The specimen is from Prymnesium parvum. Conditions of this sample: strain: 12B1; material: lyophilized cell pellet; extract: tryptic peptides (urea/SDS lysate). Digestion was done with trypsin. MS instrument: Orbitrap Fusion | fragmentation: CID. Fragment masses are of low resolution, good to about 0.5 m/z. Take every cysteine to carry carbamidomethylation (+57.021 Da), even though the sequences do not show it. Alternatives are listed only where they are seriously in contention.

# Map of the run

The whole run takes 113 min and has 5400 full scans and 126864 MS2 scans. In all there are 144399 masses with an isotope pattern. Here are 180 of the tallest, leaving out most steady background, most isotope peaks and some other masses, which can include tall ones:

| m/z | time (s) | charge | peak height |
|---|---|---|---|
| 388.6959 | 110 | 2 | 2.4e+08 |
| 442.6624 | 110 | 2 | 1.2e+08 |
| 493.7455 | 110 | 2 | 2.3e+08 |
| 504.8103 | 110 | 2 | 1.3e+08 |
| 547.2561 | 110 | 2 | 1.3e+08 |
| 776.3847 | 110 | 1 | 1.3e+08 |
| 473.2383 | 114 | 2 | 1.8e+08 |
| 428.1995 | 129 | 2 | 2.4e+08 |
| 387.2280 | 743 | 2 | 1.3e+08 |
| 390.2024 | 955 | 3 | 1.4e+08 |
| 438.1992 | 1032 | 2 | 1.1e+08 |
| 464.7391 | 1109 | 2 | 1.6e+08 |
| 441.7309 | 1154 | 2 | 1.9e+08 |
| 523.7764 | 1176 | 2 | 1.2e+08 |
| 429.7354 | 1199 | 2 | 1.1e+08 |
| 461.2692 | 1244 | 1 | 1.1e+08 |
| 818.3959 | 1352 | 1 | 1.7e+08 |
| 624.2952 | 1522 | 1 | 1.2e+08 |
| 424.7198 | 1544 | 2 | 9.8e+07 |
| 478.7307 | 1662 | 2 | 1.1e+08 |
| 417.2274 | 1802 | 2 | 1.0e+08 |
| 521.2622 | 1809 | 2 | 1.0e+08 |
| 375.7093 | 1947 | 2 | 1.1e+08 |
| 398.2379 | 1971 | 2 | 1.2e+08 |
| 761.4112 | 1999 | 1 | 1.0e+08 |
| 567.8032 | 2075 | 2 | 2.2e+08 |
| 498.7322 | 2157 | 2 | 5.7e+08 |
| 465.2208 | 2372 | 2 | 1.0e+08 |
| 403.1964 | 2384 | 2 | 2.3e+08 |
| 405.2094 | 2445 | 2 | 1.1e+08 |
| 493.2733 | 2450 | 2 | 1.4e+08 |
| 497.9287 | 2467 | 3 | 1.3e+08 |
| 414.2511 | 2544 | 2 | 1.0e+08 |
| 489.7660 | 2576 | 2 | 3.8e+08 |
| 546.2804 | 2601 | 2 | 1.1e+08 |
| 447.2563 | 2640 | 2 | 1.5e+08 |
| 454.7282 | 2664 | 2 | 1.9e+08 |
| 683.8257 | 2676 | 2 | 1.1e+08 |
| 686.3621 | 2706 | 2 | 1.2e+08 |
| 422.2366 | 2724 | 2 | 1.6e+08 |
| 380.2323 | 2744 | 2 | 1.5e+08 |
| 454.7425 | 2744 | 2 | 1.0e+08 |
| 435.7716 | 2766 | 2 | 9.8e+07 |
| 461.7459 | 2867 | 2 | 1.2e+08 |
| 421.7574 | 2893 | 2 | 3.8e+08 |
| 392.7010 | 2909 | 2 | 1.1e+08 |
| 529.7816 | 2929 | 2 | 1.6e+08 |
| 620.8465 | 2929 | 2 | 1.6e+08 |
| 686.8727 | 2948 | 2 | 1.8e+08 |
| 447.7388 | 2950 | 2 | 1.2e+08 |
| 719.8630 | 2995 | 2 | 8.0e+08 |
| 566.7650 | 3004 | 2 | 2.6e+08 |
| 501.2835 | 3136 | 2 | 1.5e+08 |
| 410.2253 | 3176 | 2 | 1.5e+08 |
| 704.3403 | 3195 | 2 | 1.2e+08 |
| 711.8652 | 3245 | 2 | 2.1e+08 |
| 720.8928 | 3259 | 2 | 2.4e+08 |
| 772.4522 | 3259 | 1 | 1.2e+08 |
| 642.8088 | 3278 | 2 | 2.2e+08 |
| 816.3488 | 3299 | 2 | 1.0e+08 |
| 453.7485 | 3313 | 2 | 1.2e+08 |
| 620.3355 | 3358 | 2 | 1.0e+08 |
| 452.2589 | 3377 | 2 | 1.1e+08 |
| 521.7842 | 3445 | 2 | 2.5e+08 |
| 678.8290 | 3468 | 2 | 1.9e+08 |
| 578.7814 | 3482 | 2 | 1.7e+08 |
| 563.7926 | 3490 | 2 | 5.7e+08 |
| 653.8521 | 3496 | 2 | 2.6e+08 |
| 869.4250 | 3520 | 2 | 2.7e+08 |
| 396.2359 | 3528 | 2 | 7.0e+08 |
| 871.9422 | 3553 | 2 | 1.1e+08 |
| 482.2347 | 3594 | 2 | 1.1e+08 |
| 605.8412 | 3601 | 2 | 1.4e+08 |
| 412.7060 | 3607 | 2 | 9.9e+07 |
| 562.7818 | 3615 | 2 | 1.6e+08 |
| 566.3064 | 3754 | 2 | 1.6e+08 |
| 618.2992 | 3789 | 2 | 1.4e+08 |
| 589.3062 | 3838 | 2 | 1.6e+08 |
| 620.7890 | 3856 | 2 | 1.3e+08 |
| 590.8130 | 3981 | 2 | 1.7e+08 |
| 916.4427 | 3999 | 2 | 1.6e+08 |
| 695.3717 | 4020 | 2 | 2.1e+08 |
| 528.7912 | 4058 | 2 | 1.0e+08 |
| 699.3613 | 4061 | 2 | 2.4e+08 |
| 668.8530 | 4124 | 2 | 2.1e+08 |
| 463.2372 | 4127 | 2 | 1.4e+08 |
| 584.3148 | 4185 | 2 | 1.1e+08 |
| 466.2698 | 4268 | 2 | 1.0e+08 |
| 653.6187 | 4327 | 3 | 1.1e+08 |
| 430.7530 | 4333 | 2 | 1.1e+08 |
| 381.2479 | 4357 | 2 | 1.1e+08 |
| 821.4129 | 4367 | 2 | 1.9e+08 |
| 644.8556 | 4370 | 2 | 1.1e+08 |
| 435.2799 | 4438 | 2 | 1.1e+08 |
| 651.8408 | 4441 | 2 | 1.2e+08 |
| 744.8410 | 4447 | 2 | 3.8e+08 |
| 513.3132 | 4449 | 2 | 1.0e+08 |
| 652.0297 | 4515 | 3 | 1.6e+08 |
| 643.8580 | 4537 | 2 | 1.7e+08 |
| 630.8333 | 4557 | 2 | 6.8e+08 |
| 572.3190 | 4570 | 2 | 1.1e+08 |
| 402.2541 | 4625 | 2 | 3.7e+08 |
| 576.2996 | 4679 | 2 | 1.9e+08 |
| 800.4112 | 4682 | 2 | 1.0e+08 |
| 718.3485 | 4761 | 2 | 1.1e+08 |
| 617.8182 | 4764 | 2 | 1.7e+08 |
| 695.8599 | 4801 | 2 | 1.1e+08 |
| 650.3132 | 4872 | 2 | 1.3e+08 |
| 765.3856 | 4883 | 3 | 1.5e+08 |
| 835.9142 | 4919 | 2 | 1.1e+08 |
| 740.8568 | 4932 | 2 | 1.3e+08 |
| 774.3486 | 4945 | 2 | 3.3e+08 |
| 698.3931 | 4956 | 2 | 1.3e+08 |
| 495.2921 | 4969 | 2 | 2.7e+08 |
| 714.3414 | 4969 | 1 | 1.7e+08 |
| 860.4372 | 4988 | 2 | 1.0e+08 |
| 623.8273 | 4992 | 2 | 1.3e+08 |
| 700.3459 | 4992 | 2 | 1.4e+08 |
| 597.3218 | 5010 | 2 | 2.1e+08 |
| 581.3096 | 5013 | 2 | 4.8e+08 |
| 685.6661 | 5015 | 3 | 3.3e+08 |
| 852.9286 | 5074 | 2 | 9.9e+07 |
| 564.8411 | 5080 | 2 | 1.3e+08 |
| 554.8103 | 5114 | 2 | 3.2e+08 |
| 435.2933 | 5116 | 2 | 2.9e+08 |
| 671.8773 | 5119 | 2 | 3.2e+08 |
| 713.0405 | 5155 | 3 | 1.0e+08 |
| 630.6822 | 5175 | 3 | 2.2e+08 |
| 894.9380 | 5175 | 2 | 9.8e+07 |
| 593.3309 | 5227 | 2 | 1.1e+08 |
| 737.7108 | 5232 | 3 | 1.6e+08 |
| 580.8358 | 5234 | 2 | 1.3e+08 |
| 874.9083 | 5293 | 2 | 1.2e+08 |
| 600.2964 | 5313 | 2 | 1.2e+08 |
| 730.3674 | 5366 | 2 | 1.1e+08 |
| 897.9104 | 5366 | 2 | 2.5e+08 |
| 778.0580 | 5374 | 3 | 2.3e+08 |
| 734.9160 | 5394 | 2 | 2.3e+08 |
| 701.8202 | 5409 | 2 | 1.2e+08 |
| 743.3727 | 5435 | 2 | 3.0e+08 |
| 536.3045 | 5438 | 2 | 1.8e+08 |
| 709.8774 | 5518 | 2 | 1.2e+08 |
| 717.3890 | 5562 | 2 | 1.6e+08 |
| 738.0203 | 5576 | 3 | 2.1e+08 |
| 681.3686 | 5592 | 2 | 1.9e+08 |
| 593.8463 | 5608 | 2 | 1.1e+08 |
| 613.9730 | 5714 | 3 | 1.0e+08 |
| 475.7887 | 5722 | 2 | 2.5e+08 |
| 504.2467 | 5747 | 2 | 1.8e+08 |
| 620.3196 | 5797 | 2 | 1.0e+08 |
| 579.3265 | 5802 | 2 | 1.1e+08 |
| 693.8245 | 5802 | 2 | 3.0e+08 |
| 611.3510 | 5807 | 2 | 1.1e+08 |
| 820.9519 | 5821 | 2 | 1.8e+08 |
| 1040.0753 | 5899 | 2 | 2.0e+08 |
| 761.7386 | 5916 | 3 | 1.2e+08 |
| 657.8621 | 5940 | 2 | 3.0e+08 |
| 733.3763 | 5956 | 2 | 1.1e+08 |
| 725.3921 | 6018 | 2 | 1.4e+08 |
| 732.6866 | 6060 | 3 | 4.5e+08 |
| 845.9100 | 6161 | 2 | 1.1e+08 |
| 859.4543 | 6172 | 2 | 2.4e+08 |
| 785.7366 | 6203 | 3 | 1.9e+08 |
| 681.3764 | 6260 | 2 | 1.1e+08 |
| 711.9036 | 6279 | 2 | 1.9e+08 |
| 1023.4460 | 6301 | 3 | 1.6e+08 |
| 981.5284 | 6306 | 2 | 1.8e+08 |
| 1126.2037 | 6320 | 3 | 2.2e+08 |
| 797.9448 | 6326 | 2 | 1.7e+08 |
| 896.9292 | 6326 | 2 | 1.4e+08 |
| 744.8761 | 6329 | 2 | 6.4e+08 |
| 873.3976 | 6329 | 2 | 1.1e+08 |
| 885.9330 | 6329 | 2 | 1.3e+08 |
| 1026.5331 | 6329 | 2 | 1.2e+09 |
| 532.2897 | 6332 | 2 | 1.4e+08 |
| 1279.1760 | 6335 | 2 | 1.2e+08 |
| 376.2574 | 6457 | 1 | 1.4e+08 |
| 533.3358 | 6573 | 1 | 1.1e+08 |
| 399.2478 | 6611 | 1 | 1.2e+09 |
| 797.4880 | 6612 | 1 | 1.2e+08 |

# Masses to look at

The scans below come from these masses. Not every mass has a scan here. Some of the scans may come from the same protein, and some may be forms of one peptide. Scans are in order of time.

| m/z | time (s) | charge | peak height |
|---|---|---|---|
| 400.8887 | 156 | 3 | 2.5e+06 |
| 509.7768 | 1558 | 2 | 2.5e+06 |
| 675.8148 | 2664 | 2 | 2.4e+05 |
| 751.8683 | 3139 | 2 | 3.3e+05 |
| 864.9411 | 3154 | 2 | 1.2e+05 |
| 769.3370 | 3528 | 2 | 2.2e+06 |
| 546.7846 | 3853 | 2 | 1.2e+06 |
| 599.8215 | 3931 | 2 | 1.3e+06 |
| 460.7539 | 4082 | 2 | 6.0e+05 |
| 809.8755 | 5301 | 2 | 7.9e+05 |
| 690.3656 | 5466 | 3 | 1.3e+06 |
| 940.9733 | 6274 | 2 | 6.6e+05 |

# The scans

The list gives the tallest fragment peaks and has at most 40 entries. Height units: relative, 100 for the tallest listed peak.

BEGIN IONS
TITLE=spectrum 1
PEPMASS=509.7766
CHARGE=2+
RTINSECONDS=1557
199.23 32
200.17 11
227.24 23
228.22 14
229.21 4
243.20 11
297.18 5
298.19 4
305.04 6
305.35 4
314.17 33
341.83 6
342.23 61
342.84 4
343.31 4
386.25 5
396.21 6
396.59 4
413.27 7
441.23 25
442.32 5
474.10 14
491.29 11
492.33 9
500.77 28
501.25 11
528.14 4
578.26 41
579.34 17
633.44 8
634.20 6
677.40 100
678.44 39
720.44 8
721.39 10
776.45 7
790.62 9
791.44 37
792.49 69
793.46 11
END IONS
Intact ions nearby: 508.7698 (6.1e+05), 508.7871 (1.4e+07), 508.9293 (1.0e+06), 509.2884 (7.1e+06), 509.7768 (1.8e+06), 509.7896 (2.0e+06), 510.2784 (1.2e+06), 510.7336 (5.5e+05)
Fragment annotation: 305.04: y3 +SAK, 491.29: y5 +SV, 578.26: y6 +S, 677.40: y7 +V, 776.45: y8 +V, 243.20: b4, 342.23: b5 +V, 441.23: b6 +V, 528.14: b7 +S, 386.25: y4-H2O, 314.17: a5, 413.27: a6, 500.77: prec-H2O++, 442.32: b6 isotope, 579.34: y6 isotope, 678.44: y7 isotope
Matches:
1. AGGGVVSSVSAK (0.99)
Protein: ABM domain-containing protein (AB1Y20_003590, A0AB34J6Z7)

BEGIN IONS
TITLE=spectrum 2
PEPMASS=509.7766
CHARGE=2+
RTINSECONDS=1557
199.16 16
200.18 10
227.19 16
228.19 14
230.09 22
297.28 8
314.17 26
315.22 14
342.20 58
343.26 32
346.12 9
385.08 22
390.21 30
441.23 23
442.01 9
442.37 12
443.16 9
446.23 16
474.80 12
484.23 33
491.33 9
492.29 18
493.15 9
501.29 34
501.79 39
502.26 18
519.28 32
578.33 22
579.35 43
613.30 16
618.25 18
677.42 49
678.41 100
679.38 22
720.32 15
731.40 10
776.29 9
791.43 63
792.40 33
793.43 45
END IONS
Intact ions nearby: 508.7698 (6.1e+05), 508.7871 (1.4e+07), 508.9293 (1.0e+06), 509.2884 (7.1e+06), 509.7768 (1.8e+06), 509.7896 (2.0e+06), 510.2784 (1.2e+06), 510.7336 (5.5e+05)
The same precursor as scan 1 and at about the same time. The peaks in common include that scan's b5, b6, y5, y6, y7 and y8.
Fragment annotation: 491.33: y5, 578.33: y6 +S, 677.42: y7 +V, 776.29: y8 +V, 342.20: b5, 441.23: b6 +V, 314.17: a5
Matches:
1. AGGGVVSSVSAK (0.90)
Protein: ABM domain-containing protein (AB1Y20_003590, A0AB34J6Z7)

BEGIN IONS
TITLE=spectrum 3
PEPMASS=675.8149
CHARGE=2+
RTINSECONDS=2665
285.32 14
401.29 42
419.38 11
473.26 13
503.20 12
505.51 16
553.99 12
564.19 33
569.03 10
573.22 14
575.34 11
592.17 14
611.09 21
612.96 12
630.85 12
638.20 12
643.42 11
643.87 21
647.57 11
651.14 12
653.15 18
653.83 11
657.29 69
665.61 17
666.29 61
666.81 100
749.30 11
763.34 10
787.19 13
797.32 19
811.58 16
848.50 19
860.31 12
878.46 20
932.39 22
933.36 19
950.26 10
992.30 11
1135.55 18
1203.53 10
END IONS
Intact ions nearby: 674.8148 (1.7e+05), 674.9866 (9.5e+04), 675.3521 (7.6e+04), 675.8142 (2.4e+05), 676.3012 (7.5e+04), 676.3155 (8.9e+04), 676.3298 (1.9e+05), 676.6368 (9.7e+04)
Fragment annotation: 401.29: y3 +PER, 564.19: y4 +Y, 763.34: y6 +AQ, 878.46: y7 +D, 1135.55: y10 +SGL, 473.26: b5, 932.39: b9-H2O, 666.81: prec-H2O++
Matches:
1. NTSGLDAQYPER (0.90)
Protein: U-box domain-containing protein (AB1Y20_007261, A0AB34IVL7)

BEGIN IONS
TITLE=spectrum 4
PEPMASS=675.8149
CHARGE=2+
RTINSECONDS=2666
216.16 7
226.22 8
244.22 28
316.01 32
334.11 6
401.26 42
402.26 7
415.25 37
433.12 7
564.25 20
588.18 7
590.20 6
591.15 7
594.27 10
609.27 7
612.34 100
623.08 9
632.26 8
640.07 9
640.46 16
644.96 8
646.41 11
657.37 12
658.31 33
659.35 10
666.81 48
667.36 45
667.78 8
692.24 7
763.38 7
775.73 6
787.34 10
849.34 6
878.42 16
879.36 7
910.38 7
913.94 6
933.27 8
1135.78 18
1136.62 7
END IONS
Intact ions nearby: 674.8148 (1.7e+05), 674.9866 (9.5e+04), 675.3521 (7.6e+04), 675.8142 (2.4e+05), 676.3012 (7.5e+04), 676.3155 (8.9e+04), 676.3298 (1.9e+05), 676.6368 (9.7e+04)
The same precursor as scan 3 and at about the same time. The peaks in common include that scan's y3, y4, y6 and y7.
Fragment annotation: 401.26: y3 +PER, 564.25: y4 +Y, 692.24: y5 +Q, 763.38: y6 +A, 878.42: y7 +D, 216.16: b2 +NT, 588.18: b6, 659.35: b7 +A, 787.34: b8 +Q, 666.81: prec-H2O++, 402.26: y3 isotope, 879.36: y7 isotope
Matches:
1. NTSGLDAQYPER (0.99)
Protein: U-box domain-containing protein (AB1Y20_007261, A0AB34IVL7)

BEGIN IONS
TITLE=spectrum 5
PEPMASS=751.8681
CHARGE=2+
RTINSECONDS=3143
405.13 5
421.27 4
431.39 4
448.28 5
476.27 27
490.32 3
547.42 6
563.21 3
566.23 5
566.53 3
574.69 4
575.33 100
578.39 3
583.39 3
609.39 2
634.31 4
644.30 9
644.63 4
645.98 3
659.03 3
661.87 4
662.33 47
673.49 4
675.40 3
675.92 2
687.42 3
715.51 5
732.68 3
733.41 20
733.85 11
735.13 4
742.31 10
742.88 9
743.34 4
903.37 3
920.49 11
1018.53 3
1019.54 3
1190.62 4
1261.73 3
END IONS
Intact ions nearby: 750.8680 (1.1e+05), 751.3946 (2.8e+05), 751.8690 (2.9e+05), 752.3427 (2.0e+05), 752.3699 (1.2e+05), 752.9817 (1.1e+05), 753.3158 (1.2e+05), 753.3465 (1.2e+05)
Fragment annotation: 490.32: y4, 675.40: y6 +GQ, 920.49: y8 +MN, 1019.54: y9 +V, 1190.62: y11 +GN, 1261.73: y12 +A, 583.39: b6, 903.37: y8-NH3, 566.23: b6-NH3, 742.88: prec-H2O++
Matches:
1. QLAGNVMNGQSVER (0.90)
Protein: U-box domain-containing protein (AB1Y20_007261, A0AB34IVL7)

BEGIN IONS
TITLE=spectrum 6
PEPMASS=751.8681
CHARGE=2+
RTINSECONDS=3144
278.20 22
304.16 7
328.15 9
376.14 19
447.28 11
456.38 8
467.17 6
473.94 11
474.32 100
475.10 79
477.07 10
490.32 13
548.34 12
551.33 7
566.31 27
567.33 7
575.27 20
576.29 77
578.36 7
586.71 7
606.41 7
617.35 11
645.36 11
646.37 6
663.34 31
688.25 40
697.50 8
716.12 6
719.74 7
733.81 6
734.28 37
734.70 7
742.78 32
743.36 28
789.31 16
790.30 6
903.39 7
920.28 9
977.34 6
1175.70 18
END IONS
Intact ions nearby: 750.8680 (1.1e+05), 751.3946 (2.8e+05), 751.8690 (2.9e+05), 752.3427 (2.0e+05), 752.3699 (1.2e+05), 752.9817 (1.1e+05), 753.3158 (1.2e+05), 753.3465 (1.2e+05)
Fragment annotation: 304.16: y2 +ER, 490.32: y4 +SV, 789.31: y7 +NGQ, 920.28: y8 +M, 688.25: y13++, 903.39: y8-NH3, 586.71: y11-H2O++, 467.17: b5-NH3, 566.31: b6-NH3, 456.38: a5, 742.78: prec-H2O++, 790.30: y7 isotope
Matches:
1. QLAGNVMNGQSVER (0.90)
Protein: U-box domain-containing protein (AB1Y20_007261, A0AB34IVL7)

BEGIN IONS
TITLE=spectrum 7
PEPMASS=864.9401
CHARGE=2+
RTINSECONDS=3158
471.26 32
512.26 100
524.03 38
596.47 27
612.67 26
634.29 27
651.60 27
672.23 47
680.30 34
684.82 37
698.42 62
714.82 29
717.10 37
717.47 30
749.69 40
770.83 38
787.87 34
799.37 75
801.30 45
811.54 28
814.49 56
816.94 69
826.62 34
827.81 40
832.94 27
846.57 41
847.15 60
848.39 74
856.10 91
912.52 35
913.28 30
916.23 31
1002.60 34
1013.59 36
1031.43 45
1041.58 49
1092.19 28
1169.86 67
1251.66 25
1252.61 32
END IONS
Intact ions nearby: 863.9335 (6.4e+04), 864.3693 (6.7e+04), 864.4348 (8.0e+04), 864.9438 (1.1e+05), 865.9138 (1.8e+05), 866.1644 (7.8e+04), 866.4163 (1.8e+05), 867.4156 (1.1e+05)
Fragment annotation: 512.26: y4, 698.42: y6 +SV, 799.37: y7 +T, 912.52: y8 +L, 1041.58: y9 +E, 1031.43: b11, 856.10: prec-H2O++
Matches:
1. ATSSAAAQELTSVHTVR (0.90)
Protein: PDZ domain-containing protein (AB1Y20_016815, A0AB34ICC3)

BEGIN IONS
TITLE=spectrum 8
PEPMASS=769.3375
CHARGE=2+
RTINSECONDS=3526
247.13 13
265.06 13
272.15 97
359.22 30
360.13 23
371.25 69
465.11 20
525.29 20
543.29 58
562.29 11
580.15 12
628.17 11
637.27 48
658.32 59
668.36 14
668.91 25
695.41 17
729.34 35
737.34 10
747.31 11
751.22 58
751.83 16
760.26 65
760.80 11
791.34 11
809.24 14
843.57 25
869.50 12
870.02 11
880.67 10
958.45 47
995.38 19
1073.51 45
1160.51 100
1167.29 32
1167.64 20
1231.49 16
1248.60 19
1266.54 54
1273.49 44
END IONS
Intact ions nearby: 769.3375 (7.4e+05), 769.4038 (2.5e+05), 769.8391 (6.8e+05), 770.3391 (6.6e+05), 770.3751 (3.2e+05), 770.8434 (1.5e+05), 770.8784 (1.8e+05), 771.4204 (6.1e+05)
Fragment annotation: 272.15: y2 +PR, 371.25: y3 +V, 543.29: y5 +GD, 658.32: y6 +D, 729.34: y7 +A, 843.57: y8 +N, 958.45: y9 +D, 1073.51: y10 +D, 1160.51: y11 +S, 1273.49: y12 +L, 637.27: y12++, 265.06: b2 +YT, 465.11: b4 +LS, 580.15: b5 +D, 695.41: b6 +D, 809.24: b7 +N, 995.38: b9 +AD, 1266.54: b12 +GDV, 525.29: y5-H2O, 247.13: b2-H2O, 562.29: b5-H2O, 791.34: b7-H2O, 1248.60: b12-H2O, 760.26: prec-H2O++
Matches:
1. YTLSDDNADGDVPR (0.99)
Protein: PDZ domain-containing protein (AB1Y20_016815, A0AB34ICC3)

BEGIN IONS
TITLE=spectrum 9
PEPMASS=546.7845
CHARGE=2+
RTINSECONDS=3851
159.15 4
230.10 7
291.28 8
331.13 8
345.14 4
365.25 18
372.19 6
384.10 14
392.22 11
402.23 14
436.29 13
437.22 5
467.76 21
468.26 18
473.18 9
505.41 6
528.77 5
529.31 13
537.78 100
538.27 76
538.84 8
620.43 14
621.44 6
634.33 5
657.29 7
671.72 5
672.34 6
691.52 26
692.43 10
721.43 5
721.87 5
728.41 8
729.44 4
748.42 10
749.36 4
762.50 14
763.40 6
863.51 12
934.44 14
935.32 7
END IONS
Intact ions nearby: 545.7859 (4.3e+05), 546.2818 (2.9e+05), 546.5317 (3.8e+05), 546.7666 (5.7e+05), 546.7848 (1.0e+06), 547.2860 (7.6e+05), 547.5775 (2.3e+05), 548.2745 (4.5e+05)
Fragment annotation: 365.25: y3 +FAK, 436.29: y4 +A, 620.43: y6 +AI, 691.52: y7 +A, 762.50: y8 +A, 863.51: y9 +T, 230.10: b2 +DN, 331.13: b3 +T, 402.23: b4 +A, 473.18: b5 +A, 657.29: b7 +AI, 728.41: b8 +A, 384.10: b4-H2O, 537.78: prec-H2O++, 437.22: y4 isotope, 621.44: y6 isotope, 692.43: y7 isotope, 729.44: b8 isotope, 763.40: y8 isotope
Matches:
1. DNTAAAIAFAK (0.99)
Protein: PDZ domain-containing protein (AB1Y20_016815, A0AB34ICC3)

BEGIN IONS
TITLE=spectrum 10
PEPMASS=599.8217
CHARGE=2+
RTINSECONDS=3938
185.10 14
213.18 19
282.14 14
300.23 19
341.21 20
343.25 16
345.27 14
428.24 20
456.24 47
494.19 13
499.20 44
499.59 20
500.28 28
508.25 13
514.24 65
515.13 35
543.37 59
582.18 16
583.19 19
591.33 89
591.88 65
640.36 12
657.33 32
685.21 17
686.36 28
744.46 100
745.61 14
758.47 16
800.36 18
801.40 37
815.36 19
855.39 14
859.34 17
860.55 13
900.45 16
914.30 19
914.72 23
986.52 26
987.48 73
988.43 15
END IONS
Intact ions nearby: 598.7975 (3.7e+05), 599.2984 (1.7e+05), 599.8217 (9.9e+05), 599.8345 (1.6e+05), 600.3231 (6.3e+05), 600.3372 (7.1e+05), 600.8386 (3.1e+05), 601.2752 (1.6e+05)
Fragment annotation: 499.20: y5, 343.25: y7++ +GE, 800.36: y8 +D, 986.52: y10 +SV, 213.18: b2 +VL, 300.23: b3 +S, 514.24: b5 +VD, 282.14: b3-H2O, 185.10: a2
Matches:
1. VLSVDGEPLGGR (0.90)
Protein: PDZ domain-containing protein (AB1Y20_016815, A0AB34ICC3)

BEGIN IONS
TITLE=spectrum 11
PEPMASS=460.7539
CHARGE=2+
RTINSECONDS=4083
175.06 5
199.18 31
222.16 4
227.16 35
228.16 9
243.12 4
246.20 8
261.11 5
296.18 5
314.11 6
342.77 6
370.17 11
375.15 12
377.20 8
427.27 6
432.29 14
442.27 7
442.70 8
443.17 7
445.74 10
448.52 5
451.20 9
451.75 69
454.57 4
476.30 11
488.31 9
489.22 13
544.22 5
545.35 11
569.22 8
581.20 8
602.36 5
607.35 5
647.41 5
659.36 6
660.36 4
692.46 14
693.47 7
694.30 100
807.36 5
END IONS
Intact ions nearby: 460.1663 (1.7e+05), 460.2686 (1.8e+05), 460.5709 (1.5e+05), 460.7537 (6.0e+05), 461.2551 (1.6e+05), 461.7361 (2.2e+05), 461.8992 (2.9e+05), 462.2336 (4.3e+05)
Fragment annotation: 175.06: y1 +R, 246.20: y2 +A, 377.20: y3 +M, 476.30: y4 +V, 607.35: y5 +M, 694.30: y6 +S, 807.36: y7 +L, 227.16: b2 +IL, 314.11: b3 +S, 544.22: b5 +MV, 296.18: b3-H2O, 427.27: b4-H2O, 199.18: a2, 647.41: a6, 451.75: prec-H2O++
Matches:
1. ILSMVMAR (0.99)
Protein: PDZ domain-containing protein (AB1Y20_016815, A0AB34ICC3)

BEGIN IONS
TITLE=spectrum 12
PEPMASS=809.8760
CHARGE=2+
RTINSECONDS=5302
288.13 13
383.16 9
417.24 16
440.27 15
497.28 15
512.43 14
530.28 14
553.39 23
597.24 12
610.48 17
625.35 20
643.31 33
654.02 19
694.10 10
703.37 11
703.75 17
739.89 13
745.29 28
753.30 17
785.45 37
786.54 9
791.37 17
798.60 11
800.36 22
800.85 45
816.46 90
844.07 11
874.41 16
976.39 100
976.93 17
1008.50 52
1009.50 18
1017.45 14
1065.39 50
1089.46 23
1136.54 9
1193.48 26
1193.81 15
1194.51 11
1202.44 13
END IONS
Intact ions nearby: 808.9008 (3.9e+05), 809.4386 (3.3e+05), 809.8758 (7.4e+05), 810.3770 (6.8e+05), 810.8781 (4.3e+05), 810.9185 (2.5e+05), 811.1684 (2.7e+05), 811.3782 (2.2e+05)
Fragment annotation: 816.46: y7, 976.39: y8 +C, 1089.46: y9 +L, 1202.44: y10 +L, 288.13: b2 +TW, 417.24: b3 +E, 530.28: b4 +L, 643.31: b5 +L, 625.35: b5-H2O, 800.85: prec-H2O++
Matches:
1. TWELLCPTENEAR (0.90)
Protein: PDZ domain-containing protein (AB1Y20_016815, A0AB34ICC3)

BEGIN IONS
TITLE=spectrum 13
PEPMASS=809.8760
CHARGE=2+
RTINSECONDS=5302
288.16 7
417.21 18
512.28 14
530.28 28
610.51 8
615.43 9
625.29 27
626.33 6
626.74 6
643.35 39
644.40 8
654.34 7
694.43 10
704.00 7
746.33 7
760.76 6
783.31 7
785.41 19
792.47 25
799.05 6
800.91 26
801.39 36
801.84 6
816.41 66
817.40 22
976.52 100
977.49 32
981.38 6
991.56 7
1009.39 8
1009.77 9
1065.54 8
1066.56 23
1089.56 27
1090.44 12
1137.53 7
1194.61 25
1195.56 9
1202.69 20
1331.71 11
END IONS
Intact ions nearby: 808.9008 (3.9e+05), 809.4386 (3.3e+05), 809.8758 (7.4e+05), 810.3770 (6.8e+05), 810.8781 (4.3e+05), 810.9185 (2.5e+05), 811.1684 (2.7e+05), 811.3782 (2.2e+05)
Same precursor as scan 12 and at about the same time. The peaks in common include scan 12's b2, b3, b4, b5, y7, y8, y9 and y10.
Fragment annotation: 816.41: y7, 976.52: y8 +C, 1089.56: y9 +L, 1202.69: y10 +L, 1331.71: y11 +E, 288.16: b2 +TW, 417.21: b3 +E, 530.28: b4 +L, 643.35: b5 +L, 512.28: b4-H2O, 625.29: b5-H2O, 785.41: b6-H2O, 615.43: a5, 800.91: prec-H2O++, 644.40: b5 isotope, 817.40: y7 isotope, 977.49: y8 isotope, 1090.44: y9 isotope
Matches:
1. TWELLCPTENEAR (0.90)
Protein: PDZ domain-containing protein (AB1Y20_016815, A0AB34ICC3)

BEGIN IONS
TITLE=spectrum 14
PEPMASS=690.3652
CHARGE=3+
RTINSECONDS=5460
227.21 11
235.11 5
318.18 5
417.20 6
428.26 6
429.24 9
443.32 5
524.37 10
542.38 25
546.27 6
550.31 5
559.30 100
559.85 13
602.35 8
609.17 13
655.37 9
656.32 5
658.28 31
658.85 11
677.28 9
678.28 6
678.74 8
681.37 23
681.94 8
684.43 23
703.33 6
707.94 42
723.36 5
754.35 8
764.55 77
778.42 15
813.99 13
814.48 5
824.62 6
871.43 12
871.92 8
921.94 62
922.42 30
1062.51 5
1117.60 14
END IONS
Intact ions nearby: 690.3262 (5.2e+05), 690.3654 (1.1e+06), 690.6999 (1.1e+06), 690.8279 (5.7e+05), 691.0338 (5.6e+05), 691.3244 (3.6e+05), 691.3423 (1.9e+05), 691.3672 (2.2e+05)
Fragment annotation: 658.28: y11++, 707.94: y12++ +V, 764.55: y13++ +I, 813.99: y14++ +V, 871.43: y15++ +D, 921.94: y16++ +T, 227.21: b2 +IL, 443.32: b4 +TD, 542.38: b5 +V, 655.37: b6 +I, 754.35: b7 +V, 524.37: b5-H2O, 684.43: prec-H2O+++
Matches:
1. ILTDVIVPAETHTFEVER (0.90)
Protein: PDZ domain-containing protein (AB1Y20_016815, A0AB34ICC3)

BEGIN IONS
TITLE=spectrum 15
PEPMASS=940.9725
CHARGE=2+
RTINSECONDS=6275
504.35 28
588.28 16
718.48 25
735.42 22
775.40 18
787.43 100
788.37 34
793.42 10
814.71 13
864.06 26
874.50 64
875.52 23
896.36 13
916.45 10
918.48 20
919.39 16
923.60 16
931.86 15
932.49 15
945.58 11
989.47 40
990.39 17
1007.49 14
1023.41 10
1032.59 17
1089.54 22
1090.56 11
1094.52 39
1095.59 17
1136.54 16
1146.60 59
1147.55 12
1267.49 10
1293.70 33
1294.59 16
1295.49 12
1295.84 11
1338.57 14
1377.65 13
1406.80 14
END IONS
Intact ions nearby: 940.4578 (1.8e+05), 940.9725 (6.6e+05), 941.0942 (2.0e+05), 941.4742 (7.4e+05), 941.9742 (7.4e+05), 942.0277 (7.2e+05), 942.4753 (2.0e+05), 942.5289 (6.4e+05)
Fragment annotation: 504.35: y4, 787.43: y7 +PSV, 874.50: y8 +S, 945.58: y9 +A, 1032.59: y10 +S, 1089.54: y11 +G, 1146.60: y12 +G, 1293.70: y13 +F, 1406.80: y14 +L, 588.28: b6, 735.42: b7 +F, 1007.49: b11, 1094.52: b12 +S, 1377.65: b15 +PSV, 718.48: b7-NH3, 775.40: b8-NH3, 918.48: b10-H2O, 989.47: b11-H2O, 931.86: prec-H2O++, 788.37: y7 isotope, 875.52: y8 isotope, 990.39: b11-H2O isotope, 1090.56: y11 isotope, 1095.59: b12 isotope, 1147.55: y12 isotope, 1294.59: y13 isotope
Matches:
1. NAAFALFGGSASPSVSELR (0.99)
Protein: Protein kinase domain-containing protein (AB1Y20_009974, A0AB34K338)

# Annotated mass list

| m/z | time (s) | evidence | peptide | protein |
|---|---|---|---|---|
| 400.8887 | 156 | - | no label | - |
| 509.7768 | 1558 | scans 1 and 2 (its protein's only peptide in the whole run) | AGGGVVSSVSAK | ABM domain-containing protein (A0AB34J6Z7) (rests on one peptide) |
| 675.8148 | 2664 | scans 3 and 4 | NTSGLDAQYPER | U-box domain-containing protein (A0AB34IVL7) |
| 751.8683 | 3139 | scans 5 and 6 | QLAGNVMNGQSVER | U-box domain-containing protein (A0AB34IVL7) |
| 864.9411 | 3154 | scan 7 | ATSSAAAQELTSVHTVR | PDZ domain-containing protein (A0AB34ICC3) |
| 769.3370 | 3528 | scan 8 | YTLSDDNADGDVPR | PDZ domain-containing protein (A0AB34ICC3) |
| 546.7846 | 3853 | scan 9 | DNTAAAIAFAK | PDZ domain-containing protein (A0AB34ICC3) |
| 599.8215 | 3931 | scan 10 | VLSVDGEPLGGR | PDZ domain-containing protein (A0AB34ICC3) |
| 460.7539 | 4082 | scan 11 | ILSMVMAR | PDZ domain-containing protein (A0AB34ICC3) |
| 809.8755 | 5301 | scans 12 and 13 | TWELLCPTENEAR | PDZ domain-containing protein (A0AB34ICC3) |
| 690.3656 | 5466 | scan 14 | ILTDVIVPAETHTFEVER | PDZ domain-containing protein (A0AB34ICC3) |
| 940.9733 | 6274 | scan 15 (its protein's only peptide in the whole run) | NAAFALFGGSASPSVSELR | Protein kinase domain-containing protein (A0AB34K338) (rests on one peptide) |

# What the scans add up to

- Scans 3, 4, 5 and 6: 2 peptides of U-box domain-containing protein (AB1Y20_007261, A0AB34IVL7). These scans cover residues 94-105 and 2308-2321 of its 2430 residues.
- Scans 7, 8, 9, 10, 11, 12, 13 and 14: 7 peptides of PDZ domain-containing protein (AB1Y20_016815, A0AB34ICC3). These scans cover residues 41-51, 63-92, 312-319, 472-488, 604-617 and 853-865 of its 925 residues.